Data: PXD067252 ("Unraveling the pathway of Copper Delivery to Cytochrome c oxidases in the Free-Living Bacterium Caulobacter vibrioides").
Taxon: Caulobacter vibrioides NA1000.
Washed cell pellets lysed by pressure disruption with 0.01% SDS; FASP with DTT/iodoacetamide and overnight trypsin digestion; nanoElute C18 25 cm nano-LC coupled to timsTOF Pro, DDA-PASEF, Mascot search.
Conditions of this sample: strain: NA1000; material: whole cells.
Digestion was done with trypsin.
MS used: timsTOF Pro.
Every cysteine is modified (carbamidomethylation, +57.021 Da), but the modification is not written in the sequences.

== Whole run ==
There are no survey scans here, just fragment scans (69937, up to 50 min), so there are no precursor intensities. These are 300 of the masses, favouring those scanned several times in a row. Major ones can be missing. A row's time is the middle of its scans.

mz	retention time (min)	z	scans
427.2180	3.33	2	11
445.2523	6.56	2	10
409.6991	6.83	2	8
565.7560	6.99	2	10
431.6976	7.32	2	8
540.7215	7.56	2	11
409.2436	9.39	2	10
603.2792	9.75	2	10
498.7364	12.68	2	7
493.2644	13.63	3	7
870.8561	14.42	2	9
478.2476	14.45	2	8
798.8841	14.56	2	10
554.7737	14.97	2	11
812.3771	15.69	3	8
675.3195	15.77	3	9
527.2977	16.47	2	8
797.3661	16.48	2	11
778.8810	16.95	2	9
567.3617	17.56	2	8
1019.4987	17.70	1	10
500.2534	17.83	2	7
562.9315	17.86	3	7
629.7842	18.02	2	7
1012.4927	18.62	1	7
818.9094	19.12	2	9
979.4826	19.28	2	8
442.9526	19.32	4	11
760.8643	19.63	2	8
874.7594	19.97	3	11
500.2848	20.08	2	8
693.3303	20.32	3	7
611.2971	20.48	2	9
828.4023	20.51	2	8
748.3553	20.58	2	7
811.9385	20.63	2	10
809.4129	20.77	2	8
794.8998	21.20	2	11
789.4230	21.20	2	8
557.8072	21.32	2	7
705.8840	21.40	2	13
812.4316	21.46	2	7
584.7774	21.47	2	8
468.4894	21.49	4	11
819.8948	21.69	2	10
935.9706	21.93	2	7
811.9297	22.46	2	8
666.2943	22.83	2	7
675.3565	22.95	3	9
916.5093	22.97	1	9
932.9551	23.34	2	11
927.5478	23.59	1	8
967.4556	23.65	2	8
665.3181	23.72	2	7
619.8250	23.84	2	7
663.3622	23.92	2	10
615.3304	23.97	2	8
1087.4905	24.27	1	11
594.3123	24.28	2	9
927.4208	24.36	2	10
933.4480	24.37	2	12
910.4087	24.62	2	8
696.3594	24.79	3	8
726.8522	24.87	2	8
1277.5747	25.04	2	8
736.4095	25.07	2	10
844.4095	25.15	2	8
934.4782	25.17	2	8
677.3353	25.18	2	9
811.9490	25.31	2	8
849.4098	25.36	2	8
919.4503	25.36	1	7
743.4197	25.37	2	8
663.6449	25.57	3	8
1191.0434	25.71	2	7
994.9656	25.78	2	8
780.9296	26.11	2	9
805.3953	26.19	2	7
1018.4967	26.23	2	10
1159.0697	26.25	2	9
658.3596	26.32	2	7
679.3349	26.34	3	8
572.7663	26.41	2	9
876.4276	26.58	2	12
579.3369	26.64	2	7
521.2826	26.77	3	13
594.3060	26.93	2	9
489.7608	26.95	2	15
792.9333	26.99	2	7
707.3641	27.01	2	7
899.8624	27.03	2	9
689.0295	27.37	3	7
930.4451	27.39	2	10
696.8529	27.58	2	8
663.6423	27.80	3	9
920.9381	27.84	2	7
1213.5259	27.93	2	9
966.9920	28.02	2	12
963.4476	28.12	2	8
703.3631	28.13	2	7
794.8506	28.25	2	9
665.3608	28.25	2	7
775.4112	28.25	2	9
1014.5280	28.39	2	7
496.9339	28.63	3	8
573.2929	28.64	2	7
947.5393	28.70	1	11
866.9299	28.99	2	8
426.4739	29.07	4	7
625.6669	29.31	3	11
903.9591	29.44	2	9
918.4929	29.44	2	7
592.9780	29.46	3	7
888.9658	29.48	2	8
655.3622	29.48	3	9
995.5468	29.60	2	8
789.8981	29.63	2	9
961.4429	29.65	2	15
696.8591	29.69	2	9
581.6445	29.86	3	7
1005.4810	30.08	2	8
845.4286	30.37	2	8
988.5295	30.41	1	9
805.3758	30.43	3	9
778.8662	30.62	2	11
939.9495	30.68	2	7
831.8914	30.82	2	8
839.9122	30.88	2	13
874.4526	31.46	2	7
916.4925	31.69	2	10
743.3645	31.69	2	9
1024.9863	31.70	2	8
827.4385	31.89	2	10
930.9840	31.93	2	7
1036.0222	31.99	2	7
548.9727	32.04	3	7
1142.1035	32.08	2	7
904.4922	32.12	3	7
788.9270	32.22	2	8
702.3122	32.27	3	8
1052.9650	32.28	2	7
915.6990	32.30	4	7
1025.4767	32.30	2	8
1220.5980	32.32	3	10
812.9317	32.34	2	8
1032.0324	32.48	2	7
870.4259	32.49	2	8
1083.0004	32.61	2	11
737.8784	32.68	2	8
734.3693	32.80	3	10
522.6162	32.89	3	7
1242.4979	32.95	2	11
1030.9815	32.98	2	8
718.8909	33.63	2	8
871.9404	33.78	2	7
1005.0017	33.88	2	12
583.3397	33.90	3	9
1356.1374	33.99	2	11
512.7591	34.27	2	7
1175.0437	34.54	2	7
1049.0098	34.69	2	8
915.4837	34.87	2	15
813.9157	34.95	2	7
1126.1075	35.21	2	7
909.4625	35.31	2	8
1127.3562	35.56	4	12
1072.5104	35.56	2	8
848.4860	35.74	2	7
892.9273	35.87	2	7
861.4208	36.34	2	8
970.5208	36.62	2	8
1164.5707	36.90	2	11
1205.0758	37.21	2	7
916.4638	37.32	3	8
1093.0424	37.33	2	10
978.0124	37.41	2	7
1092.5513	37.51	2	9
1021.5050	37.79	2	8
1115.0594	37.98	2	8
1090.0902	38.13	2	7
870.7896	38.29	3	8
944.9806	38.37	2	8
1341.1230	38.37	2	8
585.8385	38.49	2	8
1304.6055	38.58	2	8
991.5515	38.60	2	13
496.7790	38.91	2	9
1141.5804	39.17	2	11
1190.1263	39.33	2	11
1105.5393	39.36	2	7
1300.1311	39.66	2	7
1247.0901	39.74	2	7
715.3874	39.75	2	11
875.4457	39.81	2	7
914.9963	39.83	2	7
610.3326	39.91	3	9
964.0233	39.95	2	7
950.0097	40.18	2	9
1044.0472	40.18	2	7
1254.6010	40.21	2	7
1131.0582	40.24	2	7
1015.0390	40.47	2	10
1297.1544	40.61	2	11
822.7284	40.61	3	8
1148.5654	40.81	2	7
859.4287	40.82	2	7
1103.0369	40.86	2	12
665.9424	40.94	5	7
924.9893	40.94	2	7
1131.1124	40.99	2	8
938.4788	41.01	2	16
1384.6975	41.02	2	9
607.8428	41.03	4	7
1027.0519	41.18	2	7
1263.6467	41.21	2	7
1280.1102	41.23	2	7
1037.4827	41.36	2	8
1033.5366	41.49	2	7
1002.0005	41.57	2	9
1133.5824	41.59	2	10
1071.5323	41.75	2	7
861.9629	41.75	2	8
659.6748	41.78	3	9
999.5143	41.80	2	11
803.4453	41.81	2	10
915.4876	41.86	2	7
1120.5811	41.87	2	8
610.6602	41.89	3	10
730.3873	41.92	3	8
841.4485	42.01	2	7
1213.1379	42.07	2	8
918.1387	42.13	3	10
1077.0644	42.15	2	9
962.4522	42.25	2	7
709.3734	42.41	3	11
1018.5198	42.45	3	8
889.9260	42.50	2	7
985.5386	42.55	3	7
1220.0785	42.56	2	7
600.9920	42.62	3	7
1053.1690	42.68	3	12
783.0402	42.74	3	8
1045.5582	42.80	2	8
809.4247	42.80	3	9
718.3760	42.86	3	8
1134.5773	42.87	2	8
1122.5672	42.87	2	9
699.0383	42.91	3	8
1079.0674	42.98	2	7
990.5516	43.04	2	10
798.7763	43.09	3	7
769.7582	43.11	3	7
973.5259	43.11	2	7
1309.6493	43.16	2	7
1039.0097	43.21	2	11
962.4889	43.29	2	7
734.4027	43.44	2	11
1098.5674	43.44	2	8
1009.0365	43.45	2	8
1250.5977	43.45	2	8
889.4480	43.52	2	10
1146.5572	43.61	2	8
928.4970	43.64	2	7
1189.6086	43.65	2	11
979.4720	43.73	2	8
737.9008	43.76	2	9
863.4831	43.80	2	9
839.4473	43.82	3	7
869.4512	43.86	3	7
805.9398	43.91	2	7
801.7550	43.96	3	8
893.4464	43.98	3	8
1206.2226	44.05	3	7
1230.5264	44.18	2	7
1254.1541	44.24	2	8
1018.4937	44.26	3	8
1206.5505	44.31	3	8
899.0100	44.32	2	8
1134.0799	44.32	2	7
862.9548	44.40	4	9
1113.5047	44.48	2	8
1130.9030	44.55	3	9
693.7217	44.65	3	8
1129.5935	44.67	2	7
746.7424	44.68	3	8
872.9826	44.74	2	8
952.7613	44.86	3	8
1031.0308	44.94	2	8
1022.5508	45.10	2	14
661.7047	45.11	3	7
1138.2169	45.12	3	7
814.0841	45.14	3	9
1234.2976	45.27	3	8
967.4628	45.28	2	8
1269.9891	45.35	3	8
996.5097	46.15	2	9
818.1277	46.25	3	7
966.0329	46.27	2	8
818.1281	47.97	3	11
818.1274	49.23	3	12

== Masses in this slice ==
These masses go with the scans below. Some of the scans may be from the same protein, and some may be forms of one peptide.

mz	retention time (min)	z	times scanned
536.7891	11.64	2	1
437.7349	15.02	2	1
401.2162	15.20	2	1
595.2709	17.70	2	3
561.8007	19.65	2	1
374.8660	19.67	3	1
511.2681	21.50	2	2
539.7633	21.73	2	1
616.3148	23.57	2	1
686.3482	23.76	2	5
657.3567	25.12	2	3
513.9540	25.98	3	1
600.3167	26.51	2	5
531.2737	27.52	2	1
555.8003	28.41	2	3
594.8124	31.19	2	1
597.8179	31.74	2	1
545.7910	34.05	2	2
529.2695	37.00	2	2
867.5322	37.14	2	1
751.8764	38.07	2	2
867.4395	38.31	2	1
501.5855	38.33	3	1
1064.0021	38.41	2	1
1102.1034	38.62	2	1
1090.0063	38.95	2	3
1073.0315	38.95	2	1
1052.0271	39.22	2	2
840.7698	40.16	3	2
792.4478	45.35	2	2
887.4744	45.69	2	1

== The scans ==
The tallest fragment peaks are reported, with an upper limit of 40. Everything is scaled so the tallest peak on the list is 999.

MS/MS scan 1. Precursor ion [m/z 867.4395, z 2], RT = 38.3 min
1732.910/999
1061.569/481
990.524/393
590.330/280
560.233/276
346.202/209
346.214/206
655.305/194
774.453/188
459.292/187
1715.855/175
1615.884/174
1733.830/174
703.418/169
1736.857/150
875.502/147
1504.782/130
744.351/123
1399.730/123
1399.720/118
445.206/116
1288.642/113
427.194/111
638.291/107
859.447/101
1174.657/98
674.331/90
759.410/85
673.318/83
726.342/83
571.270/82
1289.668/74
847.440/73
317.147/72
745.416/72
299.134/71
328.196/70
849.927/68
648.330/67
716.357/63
Marked peaks: 299.134 is b4-H2O, 317.147 is b4, 328.196 is y3-H2O, 346.214 is y3, 427.194 is b5-H2O, 445.206 is b5, 459.292 is y4, 560.233 is b6, 590.330 is y5, 655.305 is b7-H2O, 673.318 is b7, 703.418 is y6, 716.357 is a8, 726.342 is b8-H2O, 744.351 is b8, 774.453 is y7, 875.502 is y8, 990.524 is y9, 1061.569 is y10, 1174.657 is y11, 1289.668 is y12, 1399.730 is y13-H2O, 1504.782 is y14
Matches:
#1 GATSQDLADTALMLQAK - 0.99

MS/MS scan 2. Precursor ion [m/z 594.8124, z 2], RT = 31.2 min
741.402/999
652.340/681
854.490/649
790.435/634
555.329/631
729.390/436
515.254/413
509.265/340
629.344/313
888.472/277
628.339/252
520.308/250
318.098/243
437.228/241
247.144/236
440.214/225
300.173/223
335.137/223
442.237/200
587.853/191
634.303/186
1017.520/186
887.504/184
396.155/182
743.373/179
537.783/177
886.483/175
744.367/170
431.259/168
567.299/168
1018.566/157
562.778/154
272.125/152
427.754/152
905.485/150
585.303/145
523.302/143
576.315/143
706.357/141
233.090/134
Marked peaks: 335.137 is b3, 427.754 is y7++, 442.237 is y4, 555.329 is y5, 634.303 is b5, 741.402 is y6, 854.490 is y7
Matches:
#1 GNYLWLAHSK - 0.90

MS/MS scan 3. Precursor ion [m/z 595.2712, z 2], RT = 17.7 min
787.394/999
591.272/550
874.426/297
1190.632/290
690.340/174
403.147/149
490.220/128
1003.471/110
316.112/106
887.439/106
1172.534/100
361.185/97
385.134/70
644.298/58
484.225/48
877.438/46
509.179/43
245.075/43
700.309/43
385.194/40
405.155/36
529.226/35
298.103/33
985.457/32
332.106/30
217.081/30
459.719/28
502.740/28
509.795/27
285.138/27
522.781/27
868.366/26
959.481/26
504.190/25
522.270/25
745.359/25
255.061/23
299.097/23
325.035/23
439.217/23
Marked peaks: 217.081 is int. ES, 245.075 is int. DE, 298.103 is b3-H2O, 316.112 is b3, 332.106 is int. DES, 361.185 is y3, 385.134 is b4-H2O, 385.194 is y7-H2O++, 403.147 is b4, 490.220 is y4, 591.272 is y5, 690.340 is y6, 700.309 is b7, 787.394 is y7, 874.426 is y8, 985.457 is y9-H2O, 1003.471 is y9
Matches:
#1 ADESPVTEADR - 0.99

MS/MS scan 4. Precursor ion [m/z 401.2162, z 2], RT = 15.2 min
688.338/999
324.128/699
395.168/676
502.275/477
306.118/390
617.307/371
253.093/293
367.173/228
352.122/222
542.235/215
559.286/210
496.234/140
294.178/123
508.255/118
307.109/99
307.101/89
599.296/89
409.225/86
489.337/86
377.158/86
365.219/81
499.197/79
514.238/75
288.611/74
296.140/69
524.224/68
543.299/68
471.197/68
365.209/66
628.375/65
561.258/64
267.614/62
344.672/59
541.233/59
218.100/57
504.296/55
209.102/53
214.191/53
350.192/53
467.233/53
Marked peaks: 294.178 is y2, 324.128 is int. ADH, 344.672 is y6++, 365.219 is y3, 395.168 is int. ADHA, 471.197 is int. DHAF, 502.275 is y4, 508.255 is b5, 599.296 is y5-H2O, 617.307 is y5, 688.338 is y6
Matches:
#1 IADHAFK - 0.98

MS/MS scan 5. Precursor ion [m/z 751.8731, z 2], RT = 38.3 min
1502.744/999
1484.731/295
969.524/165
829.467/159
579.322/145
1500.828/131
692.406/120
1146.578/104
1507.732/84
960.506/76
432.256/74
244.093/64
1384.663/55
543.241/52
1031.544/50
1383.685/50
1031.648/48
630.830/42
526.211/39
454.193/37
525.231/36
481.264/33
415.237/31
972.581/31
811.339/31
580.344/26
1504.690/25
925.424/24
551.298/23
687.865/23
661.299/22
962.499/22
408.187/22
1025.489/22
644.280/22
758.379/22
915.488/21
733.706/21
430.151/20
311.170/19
Marked peaks: 244.093 is b2, 415.237 is y7++, 432.256 is y4, 454.193 is b4-H2O, 525.231 is b5-H2O, 526.211 is b5-NH3, 543.241 is b5, 579.322 is y5, 692.406 is y6, 811.339 is b7, 829.467 is y7, 960.506 is y8, 1031.544 is y9, 1146.578 is y10, 1502.744 is precursor
Matches:
#1 ENIDAMHLFGVTR - 0.99

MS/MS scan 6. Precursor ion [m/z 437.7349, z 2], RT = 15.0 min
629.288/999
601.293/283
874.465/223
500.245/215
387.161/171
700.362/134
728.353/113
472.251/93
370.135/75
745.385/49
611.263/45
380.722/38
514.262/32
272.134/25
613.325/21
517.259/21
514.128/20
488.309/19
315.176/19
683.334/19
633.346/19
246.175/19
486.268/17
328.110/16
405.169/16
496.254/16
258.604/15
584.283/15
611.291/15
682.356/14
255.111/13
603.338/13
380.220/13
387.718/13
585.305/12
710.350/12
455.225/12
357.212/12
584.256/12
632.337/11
Marked peaks: 255.111 is b2-NH3, 272.134 is b2, 357.212 is y3-H2O, 370.135 is b3-NH3, 380.220 is y6++, 387.161 is b3, 472.251 is a4, 488.309 is y4, 500.245 is b4, 514.262 is int. RDLE, 601.293 is a5, 603.338 is y5, 629.288 is b5, 700.362 is a6, 710.350 is b6-H2O, 728.353 is b6, 874.465 is precursor
Matches:
#1 DRDLEVK - 0.99

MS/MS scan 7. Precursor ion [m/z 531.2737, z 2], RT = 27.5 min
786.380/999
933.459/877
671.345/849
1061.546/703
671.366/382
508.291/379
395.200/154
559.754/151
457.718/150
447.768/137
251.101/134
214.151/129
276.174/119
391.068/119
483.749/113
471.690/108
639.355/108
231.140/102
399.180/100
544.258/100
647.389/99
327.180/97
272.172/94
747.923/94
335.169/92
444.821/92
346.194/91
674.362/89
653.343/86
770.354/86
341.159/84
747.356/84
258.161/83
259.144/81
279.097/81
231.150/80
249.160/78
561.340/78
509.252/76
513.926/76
Marked peaks: 258.161 is b2-H2O, 259.144 is b2-NH3, 276.174 is b2, 279.097 is int. DY, 395.200 is y3, 508.291 is y4, 671.345 is y5, 786.380 is y6, 933.459 is y7, 1061.546 is precursor
Matches:
#1 KFDYLYGR - 0.99

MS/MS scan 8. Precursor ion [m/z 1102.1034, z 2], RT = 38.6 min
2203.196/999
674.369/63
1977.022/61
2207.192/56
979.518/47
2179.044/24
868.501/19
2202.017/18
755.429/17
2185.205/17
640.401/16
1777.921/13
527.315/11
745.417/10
Marked peaks: 527.315 is b5, 640.401 is b6, 674.369 is y6, 755.429 is b7, 868.501 is b8, 979.518 is y9, 1777.921 is y16, 1977.022 is y18, 2203.196 is precursor
Matches:
#1 IIAQTLDIDIQPHAPSLETK - 0.90

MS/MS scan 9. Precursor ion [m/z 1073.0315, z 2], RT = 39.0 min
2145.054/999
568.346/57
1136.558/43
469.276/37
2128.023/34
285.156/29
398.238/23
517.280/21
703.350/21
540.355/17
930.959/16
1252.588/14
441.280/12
Marked peaks: 285.156 is b3, 398.238 is b4, 441.280 is a5, 469.276 is b5, 517.280 is y4, 568.346 is b6, 703.350 is y5, 930.959 is y15++, 1136.558 is y9, 2145.054 is precursor
Matches:
#1 GVQLAVYYDAQHPWNIDR - 0.55
#2 GVQLAVYYDPQHAWNIDR - 0.30
Different peptides fit this precursor.

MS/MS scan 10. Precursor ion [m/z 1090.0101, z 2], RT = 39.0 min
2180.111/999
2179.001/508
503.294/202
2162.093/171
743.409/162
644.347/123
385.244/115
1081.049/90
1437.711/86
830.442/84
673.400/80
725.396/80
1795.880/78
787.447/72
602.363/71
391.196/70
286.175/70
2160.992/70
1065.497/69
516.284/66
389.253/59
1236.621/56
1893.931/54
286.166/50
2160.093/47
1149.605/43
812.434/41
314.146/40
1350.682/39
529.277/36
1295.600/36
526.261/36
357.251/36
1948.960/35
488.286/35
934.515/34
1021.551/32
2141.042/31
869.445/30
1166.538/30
Marked peaks: 391.196 is b3, 488.286 is y5, 1065.497 is y10, 1166.538 is y11, 1295.600 is y12, 2179.001 is precursor
Matches:
#1 LYNYGATTETPFSDMNGLGK - 0.90
Likely co-fragmented peptide: TLAVMQVSGGSQSFNAVNTLR [z=2] - 286.175 is b3, 385.244 is b4, 503.294 is y4, 516.284 is b5, 602.363 is y5, 673.400 is y6, 743.409 is b7, 830.442 is b8, 1236.621 is y11, 1437.711 is y14, 1795.880 is y17

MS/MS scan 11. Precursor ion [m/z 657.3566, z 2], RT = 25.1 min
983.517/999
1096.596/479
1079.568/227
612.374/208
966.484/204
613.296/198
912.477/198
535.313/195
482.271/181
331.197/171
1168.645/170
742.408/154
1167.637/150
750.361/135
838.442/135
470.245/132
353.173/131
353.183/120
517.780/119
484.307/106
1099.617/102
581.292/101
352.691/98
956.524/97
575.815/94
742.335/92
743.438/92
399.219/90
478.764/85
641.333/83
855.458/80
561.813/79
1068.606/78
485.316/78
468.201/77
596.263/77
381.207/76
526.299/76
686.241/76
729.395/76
Marked peaks: none
Matches: unidentified

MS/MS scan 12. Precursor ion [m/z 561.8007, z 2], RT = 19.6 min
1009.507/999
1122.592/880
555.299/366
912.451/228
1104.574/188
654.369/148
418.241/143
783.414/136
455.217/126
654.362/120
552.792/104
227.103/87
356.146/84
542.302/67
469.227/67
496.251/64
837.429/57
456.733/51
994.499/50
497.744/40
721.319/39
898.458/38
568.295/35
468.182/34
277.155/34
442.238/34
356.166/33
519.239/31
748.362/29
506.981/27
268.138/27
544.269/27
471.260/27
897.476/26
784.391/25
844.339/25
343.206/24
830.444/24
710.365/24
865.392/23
Marked peaks: 227.103 is int. PE, 343.206 is y3-H2O, 356.146 is int. PEE, 418.241 is y4, 455.217 is int. PEEV, 456.733 is y8++, 469.227 is b4, 496.251 is y9-H2O++, 552.792 is precursor-H2O++, 555.299 is y5, 568.295 is b5, 654.369 is y6, 783.414 is y7, 912.451 is y8, 1009.507 is y9, 1122.592 is precursor
Matches:
#1 LPEEVHGVSR - 0.99

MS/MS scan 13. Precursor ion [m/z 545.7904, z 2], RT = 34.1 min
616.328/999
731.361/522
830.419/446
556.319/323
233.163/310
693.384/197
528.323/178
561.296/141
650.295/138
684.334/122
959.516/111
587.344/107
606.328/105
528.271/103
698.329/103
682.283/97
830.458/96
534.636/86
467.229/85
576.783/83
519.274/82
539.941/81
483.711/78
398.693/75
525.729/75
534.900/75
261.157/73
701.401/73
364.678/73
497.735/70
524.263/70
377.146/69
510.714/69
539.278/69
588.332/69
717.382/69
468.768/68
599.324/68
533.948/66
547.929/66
Marked peaks: 233.163 is a2, 261.157 is b2, 519.274 is y5, 616.328 is y6, 731.361 is y7, 830.419 is y8
Matches:
#1 FLVDPVDGTK - 0.75

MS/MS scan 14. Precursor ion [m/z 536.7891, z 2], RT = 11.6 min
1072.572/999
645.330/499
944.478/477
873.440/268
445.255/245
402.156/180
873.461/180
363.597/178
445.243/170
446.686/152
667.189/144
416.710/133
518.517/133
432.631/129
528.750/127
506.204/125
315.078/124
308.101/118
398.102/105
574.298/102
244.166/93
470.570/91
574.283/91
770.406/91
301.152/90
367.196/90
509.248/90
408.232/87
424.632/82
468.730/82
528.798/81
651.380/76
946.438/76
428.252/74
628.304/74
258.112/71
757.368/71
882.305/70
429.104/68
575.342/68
Marked peaks: 428.252 is b4, 445.255 is y4, 574.298 is y5, 628.304 is y6-NH3, 645.330 is y6, 770.406 is b8, 873.440 is y8, 944.478 is y9, 1072.572 is precursor
Matches:
#1 KAVEAEAAQR - 0.99

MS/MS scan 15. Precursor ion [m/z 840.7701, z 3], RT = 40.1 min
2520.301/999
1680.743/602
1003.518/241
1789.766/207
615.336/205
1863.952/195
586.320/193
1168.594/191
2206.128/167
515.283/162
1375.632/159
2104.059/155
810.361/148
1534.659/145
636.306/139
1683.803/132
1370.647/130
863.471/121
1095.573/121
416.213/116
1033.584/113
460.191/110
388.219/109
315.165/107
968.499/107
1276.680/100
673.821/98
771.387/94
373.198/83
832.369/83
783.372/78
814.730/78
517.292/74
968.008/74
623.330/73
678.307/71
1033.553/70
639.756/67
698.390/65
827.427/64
Marked peaks: 315.165 is b3, 388.219 is a4, 416.213 is b4, 515.283 is b5, 517.292 is y10++, 586.320 is b6, 615.336 is y6, 698.390 is y7-H2O, 863.471 is y8, 968.008 is y18++, 1003.518 is y19++, 1033.553 is y10, 1863.952 is y17, 2206.128 is y21, 2520.301 is precursor
Matches:
#1 GKETVAALNETMEIGLFTAKPGDK - 0.90

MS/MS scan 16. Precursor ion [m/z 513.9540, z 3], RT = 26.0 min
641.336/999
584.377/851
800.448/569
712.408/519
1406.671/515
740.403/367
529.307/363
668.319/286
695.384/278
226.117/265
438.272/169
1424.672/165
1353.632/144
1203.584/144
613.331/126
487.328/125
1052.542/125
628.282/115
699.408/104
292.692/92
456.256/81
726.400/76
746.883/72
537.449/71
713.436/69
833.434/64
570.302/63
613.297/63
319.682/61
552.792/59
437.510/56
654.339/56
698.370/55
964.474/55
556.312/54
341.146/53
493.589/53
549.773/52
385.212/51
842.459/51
Marked peaks: 226.117 is int. PQ, 292.692 is y5++, 341.146 is int. DPQ, 438.272 is int. PQVL, 456.256 is b4, 487.328 is y4, 584.377 is y5, 641.336 is b6, 699.408 is y6, 712.408 is a7, 726.400 is y13-NH3++, 740.403 is b7, 800.448 is y7
Matches:
#1 ALRDQGVTDPQVLK - 0.90

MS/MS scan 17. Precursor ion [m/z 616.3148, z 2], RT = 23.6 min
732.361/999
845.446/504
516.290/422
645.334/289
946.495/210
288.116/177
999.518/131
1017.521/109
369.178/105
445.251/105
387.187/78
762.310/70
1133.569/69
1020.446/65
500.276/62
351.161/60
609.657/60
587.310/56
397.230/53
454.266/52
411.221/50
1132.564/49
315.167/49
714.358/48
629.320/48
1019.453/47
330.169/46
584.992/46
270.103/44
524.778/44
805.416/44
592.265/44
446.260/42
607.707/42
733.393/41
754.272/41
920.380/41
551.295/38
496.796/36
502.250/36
Marked peaks: 288.116 is int. DAT, 330.169 is int. LSE, 369.178 is b4-H2O, 387.187 is b4, 445.251 is y4, 500.276 is b5, 516.290 is y5, 587.310 is b6, 645.334 is y6, 714.358 is y7-H2O, 732.361 is y7, 845.446 is y8, 946.495 is y9, 999.518 is y10-H2O, 1017.521 is y10, 1132.564 is y11, 1133.569 is y11 M+1
Matches:
#1 VDATLSEAAQAR - 0.99

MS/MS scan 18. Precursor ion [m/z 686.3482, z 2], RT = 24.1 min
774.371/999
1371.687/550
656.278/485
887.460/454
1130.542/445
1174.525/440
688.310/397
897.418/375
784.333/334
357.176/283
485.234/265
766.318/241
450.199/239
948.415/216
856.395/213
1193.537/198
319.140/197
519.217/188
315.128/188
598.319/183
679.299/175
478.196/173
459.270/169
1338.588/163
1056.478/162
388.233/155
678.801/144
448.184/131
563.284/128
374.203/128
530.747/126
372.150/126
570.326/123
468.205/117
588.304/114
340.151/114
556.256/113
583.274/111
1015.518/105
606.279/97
Marked peaks: 340.151 is b3-NH3, 357.176 is b3, 372.150 is int. QDQ, 388.233 is y3, 459.270 is y4, 468.205 is b4-NH3, 485.234 is b4, 570.326 is a5, 588.304 is y5, 598.319 is b5, 774.371 is y7, 887.460 is y8, 1015.518 is y9, 1130.542 is y10, 1371.687 is precursor
Matches:
#1 LQDQIGEEAVNR - 0.99

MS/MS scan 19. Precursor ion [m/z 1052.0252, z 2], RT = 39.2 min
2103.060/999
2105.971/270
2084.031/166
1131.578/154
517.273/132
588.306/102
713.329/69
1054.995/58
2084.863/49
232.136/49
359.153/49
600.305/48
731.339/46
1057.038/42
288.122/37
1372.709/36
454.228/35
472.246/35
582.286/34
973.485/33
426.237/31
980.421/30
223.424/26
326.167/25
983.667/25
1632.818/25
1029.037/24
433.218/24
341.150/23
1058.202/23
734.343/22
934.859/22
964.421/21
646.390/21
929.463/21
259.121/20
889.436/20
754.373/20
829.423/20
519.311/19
Marked peaks: 232.136 is y2, 288.122 is b3, 341.150 is b4-H2O, 359.153 is b4, 454.228 is b5-H2O, 472.246 is b5, 517.273 is y5, 582.286 is b6-H2O, 588.306 is y6, 600.305 is b6, 713.329 is b7-H2O, 731.339 is b7, 929.463 is y10-NH3, 1131.578 is y13, 1372.709 is y15, 2103.060 is precursor
Matches:
#1 ETGAIQMQLGGATGSLAGLDGR - 0.90

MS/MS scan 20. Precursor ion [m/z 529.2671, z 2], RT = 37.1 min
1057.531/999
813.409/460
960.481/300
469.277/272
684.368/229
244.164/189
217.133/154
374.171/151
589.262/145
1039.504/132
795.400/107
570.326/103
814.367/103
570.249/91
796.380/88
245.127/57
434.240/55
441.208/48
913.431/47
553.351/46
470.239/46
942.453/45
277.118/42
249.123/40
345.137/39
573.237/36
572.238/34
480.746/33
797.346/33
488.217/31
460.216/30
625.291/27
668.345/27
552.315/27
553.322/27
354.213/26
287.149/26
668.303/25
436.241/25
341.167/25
Marked peaks: 217.133 is a2, 244.164 is y2, 245.127 is b2, 249.123 is int. FE-CO, 277.118 is int. FE, 354.213 is y3-H2O, 374.171 is b3, 441.208 is int. NTPQ, 460.216 is a4, 469.277 is y4, 480.746 is y8++, 488.217 is b4, 552.315 is y5-H2O, 570.326 is y5, 572.238 is b5-NH3, 589.262 is b5, 668.303 is b6-H2O, 684.368 is y6, 795.400 is y7-H2O, 796.380 is y7-NH3, 797.346 is b7-NH3, 813.409 is y7, 814.367 is b7, 942.453 is y8-H2O, 960.481 is y8, 1057.531 is precursor
Matches:
#1 PFENTPQPK - 0.99

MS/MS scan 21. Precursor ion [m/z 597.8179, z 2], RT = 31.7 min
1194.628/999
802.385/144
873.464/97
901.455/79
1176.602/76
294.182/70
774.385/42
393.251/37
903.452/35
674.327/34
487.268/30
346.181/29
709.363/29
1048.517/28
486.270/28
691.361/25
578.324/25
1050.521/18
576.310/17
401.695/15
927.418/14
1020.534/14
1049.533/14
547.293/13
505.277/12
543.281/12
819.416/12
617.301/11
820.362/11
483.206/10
Marked peaks: 294.182 is y2, 393.251 is y3, 401.695 is b7++, 486.270 is b4, 547.293 is y9++, 578.324 is y5, 617.301 is b5, 674.327 is b6, 709.363 is y6, 774.385 is a7, 802.385 is b7, 873.464 is a8, 901.455 is b8, 1048.517 is b9, 1194.628 is precursor
Matches:
#1 TRLDMGQVFK - 0.99

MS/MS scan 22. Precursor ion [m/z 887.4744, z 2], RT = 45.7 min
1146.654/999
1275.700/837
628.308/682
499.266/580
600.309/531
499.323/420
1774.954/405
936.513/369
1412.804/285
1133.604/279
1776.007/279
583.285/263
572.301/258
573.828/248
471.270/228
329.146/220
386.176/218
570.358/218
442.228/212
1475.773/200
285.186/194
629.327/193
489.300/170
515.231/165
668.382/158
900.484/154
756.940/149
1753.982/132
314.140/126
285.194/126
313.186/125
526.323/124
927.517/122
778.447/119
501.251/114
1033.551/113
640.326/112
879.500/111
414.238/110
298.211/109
Marked peaks: 285.194 is a4, 313.186 is b4, 471.270 is a5, 489.300 is y5, 499.266 is b5, 573.828 is y12++, 628.308 is b6, 778.447 is y8, 879.500 is y9, 936.513 is y10, 1146.654 is y12, 1275.700 is y13
Matches:
#1 GAALWEPLGTAAFGLATK - 0.90

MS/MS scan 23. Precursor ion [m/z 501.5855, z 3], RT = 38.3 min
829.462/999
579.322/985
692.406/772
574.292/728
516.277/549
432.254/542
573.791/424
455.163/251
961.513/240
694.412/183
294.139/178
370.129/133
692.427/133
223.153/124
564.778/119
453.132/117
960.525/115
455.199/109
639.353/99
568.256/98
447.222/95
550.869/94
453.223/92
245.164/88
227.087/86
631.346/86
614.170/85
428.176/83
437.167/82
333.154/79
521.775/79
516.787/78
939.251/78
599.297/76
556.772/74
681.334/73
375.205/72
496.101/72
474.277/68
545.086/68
The same neutral mass as scan 5, at another charge and at about the same time. Recurring here: that scan's y4, y5, y6 and y7.
Marked peaks: 432.254 is y4, 453.223 is int. AMHL, 516.277 is y9++, 564.778 is y10-H2O++, 573.791 is y10++, 579.322 is y5, 692.406 is y6, 829.462 is y7
Matches:
#1 ENIDAMHLFGVTR - 0.99

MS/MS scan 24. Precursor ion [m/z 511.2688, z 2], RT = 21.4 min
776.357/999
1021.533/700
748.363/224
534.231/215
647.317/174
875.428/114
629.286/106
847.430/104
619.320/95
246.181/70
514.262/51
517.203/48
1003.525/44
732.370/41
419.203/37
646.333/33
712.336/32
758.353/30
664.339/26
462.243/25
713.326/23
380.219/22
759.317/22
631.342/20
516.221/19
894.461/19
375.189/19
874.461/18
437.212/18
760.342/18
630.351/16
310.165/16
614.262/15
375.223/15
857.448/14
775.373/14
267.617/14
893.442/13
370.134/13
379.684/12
Against scan 6, this peptide measures about 147.07 Da heavier. Shared peaks include scan 6's y6++. Shifted by that mass: that scan's b2 to 419.203 (b3 here), b3 to 534.231 (b4 here), b4 to 647.317 (b5 here), b5 to 776.357 (b6 here), b6 to 875.428 (b7 here).
Marked peaks: 246.181 is y2, 267.617 is b4++, 375.223 is y3, 380.219 is y6++, 419.203 is b3, 514.262 is int. RDLE, 516.221 is b4-H2O, 517.203 is b4-NH3, 534.231 is b4, 619.320 is a5, 647.317 is b5, 748.363 is a6, 758.353 is b6-H2O, 776.357 is b6, 847.430 is a7, 874.461 is y7, 875.428 is b7, 1021.533 is precursor
Matches:
#1 FDRDLEVK - 0.99

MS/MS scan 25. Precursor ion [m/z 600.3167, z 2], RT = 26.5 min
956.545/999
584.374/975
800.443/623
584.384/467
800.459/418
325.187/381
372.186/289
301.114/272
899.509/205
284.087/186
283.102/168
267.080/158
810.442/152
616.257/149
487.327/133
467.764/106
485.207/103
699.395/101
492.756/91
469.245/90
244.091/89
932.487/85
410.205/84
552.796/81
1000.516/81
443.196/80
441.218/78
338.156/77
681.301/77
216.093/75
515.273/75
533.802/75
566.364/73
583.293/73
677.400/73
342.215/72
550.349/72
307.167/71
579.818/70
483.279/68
Relative to scan 16, this peptide measures about 340.22 Da lighter. Shared peaks include that scan's y4, y5, y6 and y7. Shifted by that mass: scan 16's b6 to 301.114 (b3 here).
Marked peaks: 244.091 is b2, 283.102 is b3-H2O, 284.087 is b3-NH3, 301.114 is b3, 325.187 is int. PQV, 487.327 is y4, 533.802 is y10-H2O++, 584.374 is y5, 616.257 is b6, 699.395 is y6, 800.459 is y7, 899.509 is y8, 956.545 is y9
Matches:
#1 DQGVTDPQVLK - 0.99

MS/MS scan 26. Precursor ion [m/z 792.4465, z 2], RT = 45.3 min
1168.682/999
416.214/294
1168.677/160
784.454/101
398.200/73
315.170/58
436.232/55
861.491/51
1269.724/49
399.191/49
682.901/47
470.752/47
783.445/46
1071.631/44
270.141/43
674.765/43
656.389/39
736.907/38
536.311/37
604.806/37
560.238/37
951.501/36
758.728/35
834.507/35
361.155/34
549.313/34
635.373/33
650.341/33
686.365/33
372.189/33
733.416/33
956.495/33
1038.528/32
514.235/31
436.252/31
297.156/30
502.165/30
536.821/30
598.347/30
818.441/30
Marked peaks: 297.156 is b3-H2O, 315.170 is b3, 398.200 is b4-H2O, 399.191 is b4-NH3, 416.214 is b4, 436.232 is y3, 436.252 is int. PPLAG, 536.311 is y10++, 549.313 is y4, 635.373 is y12++, 682.901 is y13-H2O++, 783.445 is precursor-H2O++, 861.491 is y8, 1071.631 is y10, 1168.682 is y11, 1269.724 is y12
Matches:
#1 NSLTPPLAGALLFNR - 0.90

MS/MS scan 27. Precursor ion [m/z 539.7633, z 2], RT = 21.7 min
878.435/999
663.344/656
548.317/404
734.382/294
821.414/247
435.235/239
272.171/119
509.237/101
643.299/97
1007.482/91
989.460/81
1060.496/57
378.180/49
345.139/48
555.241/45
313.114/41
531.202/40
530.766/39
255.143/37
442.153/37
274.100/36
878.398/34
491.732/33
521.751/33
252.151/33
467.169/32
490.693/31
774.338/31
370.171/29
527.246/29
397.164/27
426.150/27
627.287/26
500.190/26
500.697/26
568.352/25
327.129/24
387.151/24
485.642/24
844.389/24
Marked peaks: 255.143 is y2-NH3, 272.171 is y2, 327.129 is b4-H2O, 345.139 is b4, 435.235 is y3, 531.202 is b6, 548.317 is y4, 663.344 is y5, 734.382 is y6, 821.414 is y7, 878.435 is y8, 989.460 is y9-H2O, 1007.482 is y9
Matches:
#1 AEGSADIYPR - 0.99

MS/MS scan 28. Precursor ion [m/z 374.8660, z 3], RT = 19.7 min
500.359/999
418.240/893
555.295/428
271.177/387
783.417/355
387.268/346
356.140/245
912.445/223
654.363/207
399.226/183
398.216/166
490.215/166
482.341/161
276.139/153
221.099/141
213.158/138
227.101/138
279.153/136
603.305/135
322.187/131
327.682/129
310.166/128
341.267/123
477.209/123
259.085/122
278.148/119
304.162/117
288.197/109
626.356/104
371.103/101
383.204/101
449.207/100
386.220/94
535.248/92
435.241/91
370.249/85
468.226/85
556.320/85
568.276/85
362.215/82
The same neutral mass as scan 12, at another charge and at about the same time. The peaks in common include that scan's y4, y5, y6, y7 and y8.
Marked peaks: 278.148 is y5++, 327.682 is y6++, 356.140 is int. PEE, 383.204 is y7-H2O++, 418.240 is y4, 555.295 is y5, 654.363 is y6, 783.417 is y7, 912.445 is y8
Matches:
#1 LPEEVHGVSR - 0.99

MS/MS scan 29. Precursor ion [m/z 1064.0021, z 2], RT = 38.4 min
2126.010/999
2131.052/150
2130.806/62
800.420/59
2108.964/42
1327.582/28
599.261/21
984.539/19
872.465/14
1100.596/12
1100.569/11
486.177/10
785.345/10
Marked peaks: 486.177 is b5, 599.261 is b6, 785.345 is b7, 800.420 is y7, 984.539 is y9, 1327.582 is b12
Matches:
#1 APDSDLWNEDLAPTVEAQR - 0.90

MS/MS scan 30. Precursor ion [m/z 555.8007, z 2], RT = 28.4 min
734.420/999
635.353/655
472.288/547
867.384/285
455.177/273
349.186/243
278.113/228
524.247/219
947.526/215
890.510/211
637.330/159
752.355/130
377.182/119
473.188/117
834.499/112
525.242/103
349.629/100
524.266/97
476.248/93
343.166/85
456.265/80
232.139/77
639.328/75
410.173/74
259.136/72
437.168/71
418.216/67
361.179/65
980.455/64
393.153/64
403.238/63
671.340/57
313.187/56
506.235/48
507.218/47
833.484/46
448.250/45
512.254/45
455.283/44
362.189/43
Marked peaks: 278.113 is b3, 313.187 is int. GGVV, 349.186 is a4, 377.182 is b4, 472.288 is y4, 476.248 is b5, 635.353 is y5, 734.420 is y6, 833.484 is y7, 890.510 is y8, 947.526 is y9
Matches:
#1 YGGVVYPVTR - 0.99

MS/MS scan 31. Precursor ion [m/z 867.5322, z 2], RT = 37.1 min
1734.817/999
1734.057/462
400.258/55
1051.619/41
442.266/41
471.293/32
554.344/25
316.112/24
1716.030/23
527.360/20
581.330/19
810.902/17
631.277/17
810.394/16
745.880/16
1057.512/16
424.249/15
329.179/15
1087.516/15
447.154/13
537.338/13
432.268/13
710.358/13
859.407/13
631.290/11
Marked peaks: 400.258 is y4, 424.249 is b4-H2O, 442.266 is b4, 471.293 is y5, 537.338 is b5-H2O, 1051.619 is b10, 1734.057 is precursor
Matches:
#1 LLSQLKPN[Deamidated]GVLVAPVGK - 0.60

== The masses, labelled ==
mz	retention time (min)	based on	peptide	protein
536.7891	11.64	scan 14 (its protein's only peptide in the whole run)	KAVEAEAAQR	ABC transporter ATP-binding protein (A0A0H3C9N0) (rests on one peptide)
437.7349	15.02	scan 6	DRDLEVK	Aminopeptidase N (A0A0H3CCT8)
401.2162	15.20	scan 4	IADHAFK	Aminopeptidase N (A0A0H3CCT8)
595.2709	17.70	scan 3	ADESPVTEADR	cysQ
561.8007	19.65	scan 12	LPEEVHGVSR	Fumarylacetoacetate (FAA) hydrolase family protein (A0A0H3C821)
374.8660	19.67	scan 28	LPEEVHGVSR	Fumarylacetoacetate (FAA) hydrolase family protein (A0A0H3C821)
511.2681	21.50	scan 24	FDRDLEVK	Aminopeptidase N (A0A0H3CCT8)
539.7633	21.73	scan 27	AEGSADIYPR	cysQ
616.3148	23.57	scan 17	VDATLSEAAQAR	Fumarylacetoacetate (FAA) hydrolase family protein (A0A0H3C821)
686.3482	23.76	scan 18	LQDQIGEEAVNR	Aminopeptidase N (A0A0H3CCT8)
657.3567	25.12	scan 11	unassigned	-
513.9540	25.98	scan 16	ALRDQGVTDPQVLK	pcm
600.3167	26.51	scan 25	DQGVTDPQVLK	pcm
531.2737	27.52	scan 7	KFDYLYGR	Aminopeptidase N (A0A0H3CCT8)
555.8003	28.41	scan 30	YGGVVYPVTR	Aminopeptidase N (A0A0H3CCT8)
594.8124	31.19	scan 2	GNYLWLAHSK	Fumarylacetoacetate (FAA) hydrolase family protein (A0A0H3C821)
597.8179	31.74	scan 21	TRLDMGQVFK	Aminopeptidase N (A0A0H3CCT8)
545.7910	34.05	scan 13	FLVDPVDGTK (uncertain)	cysQ, if the peptide is right
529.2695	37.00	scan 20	PFENTPQPK	Aminopeptidase N (A0A0H3CCT8)
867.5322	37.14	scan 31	LLSQLKPN[Deamidated]GVLVAPVGK (uncertain)	pcm, if the peptide is right
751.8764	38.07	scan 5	ENIDAMHLFGVTR	Methyltransferase (A0A0H3C429)
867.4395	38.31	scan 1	GATSQDLADTALMLQAK	3-carboxy-cis,cis-muconate cycloisomerase (A0A0H3CC92)
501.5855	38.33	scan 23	ENIDAMHLFGVTR	Methyltransferase (A0A0H3C429)
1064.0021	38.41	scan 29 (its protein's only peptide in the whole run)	APDSDLWNEDLAPTVEAQR	Nucleobase-cation-symport-1 (NCS1) transporter (A0A0H3C9R7) (rests on one peptide)
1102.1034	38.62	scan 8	IIAQTLDIDIQPHAPSLETK	Aminopeptidase N (A0A0H3CCT8)
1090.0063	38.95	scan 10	LYNYGATTETPFSDMNGLGK	Aminopeptidase N (A0A0H3CCT8)
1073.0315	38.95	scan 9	GVQLAVYYDAQHPWNIDR (uncertain)	-
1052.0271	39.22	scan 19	ETGAIQMQLGGATGSLAGLDGR	3-carboxy-cis,cis-muconate cycloisomerase (A0A0H3CC92)
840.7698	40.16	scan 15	GKETVAALNETMEIGLFTAKPGDK	Aminopeptidase N (A0A0H3CCT8)
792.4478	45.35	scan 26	NSLTPPLAGALLFNR	Aminopeptidase N (A0A0H3CCT8)
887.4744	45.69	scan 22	GAALWEPLGTAAFGLATK	Aminopeptidase N (A0A0H3CCT8)

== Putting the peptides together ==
- Scans 1 and 19: 2 peptides of 3-carboxy-cis,cis-muconate cycloisomerase (CCNA_02493, A0A0H3CC92). These scans cover residues 100-116 and 180-201 of its 382 residues.
- Scans 2, 12, 17 and 28: 3 peptides of Fumarylacetoacetate (FAA) hydrolase family protein (CCNA_01486, A0A0H3C821). These scans cover residues 45-56, 208-217 and 232-241 of its 336 residues.
- Scans 3 and 27: 2 peptides of 3'(2'),5'-bisphosphate nucleotidase CysQ (cysQ, A0A0H3CCK9). These scans cover residues 43-53 and 204-213 of its 265 residues. Scan 13 may belong here too.
- Scans 4, 6, 7, 8, 10, 15, 18, 20, 21, 22, 24, 26 and 30: 13 peptides of Aminopeptidase N (CCNA_03680, A0A0H3CCT8). These scans cover residues 97-104, 203-220, 228-242, 310-319, 347-356, 499-518, 615-643, 663-670, 1024-1035, 1041-1047 and 1117-1140 of its 1195 residues.
- Scans 16 and 25: 2 peptides of Protein-L-isoaspartate O-methyltransferase (pcm, B8GX51). These scans cover residues 22-35 of its 222 residues. Scan 31 may belong here too.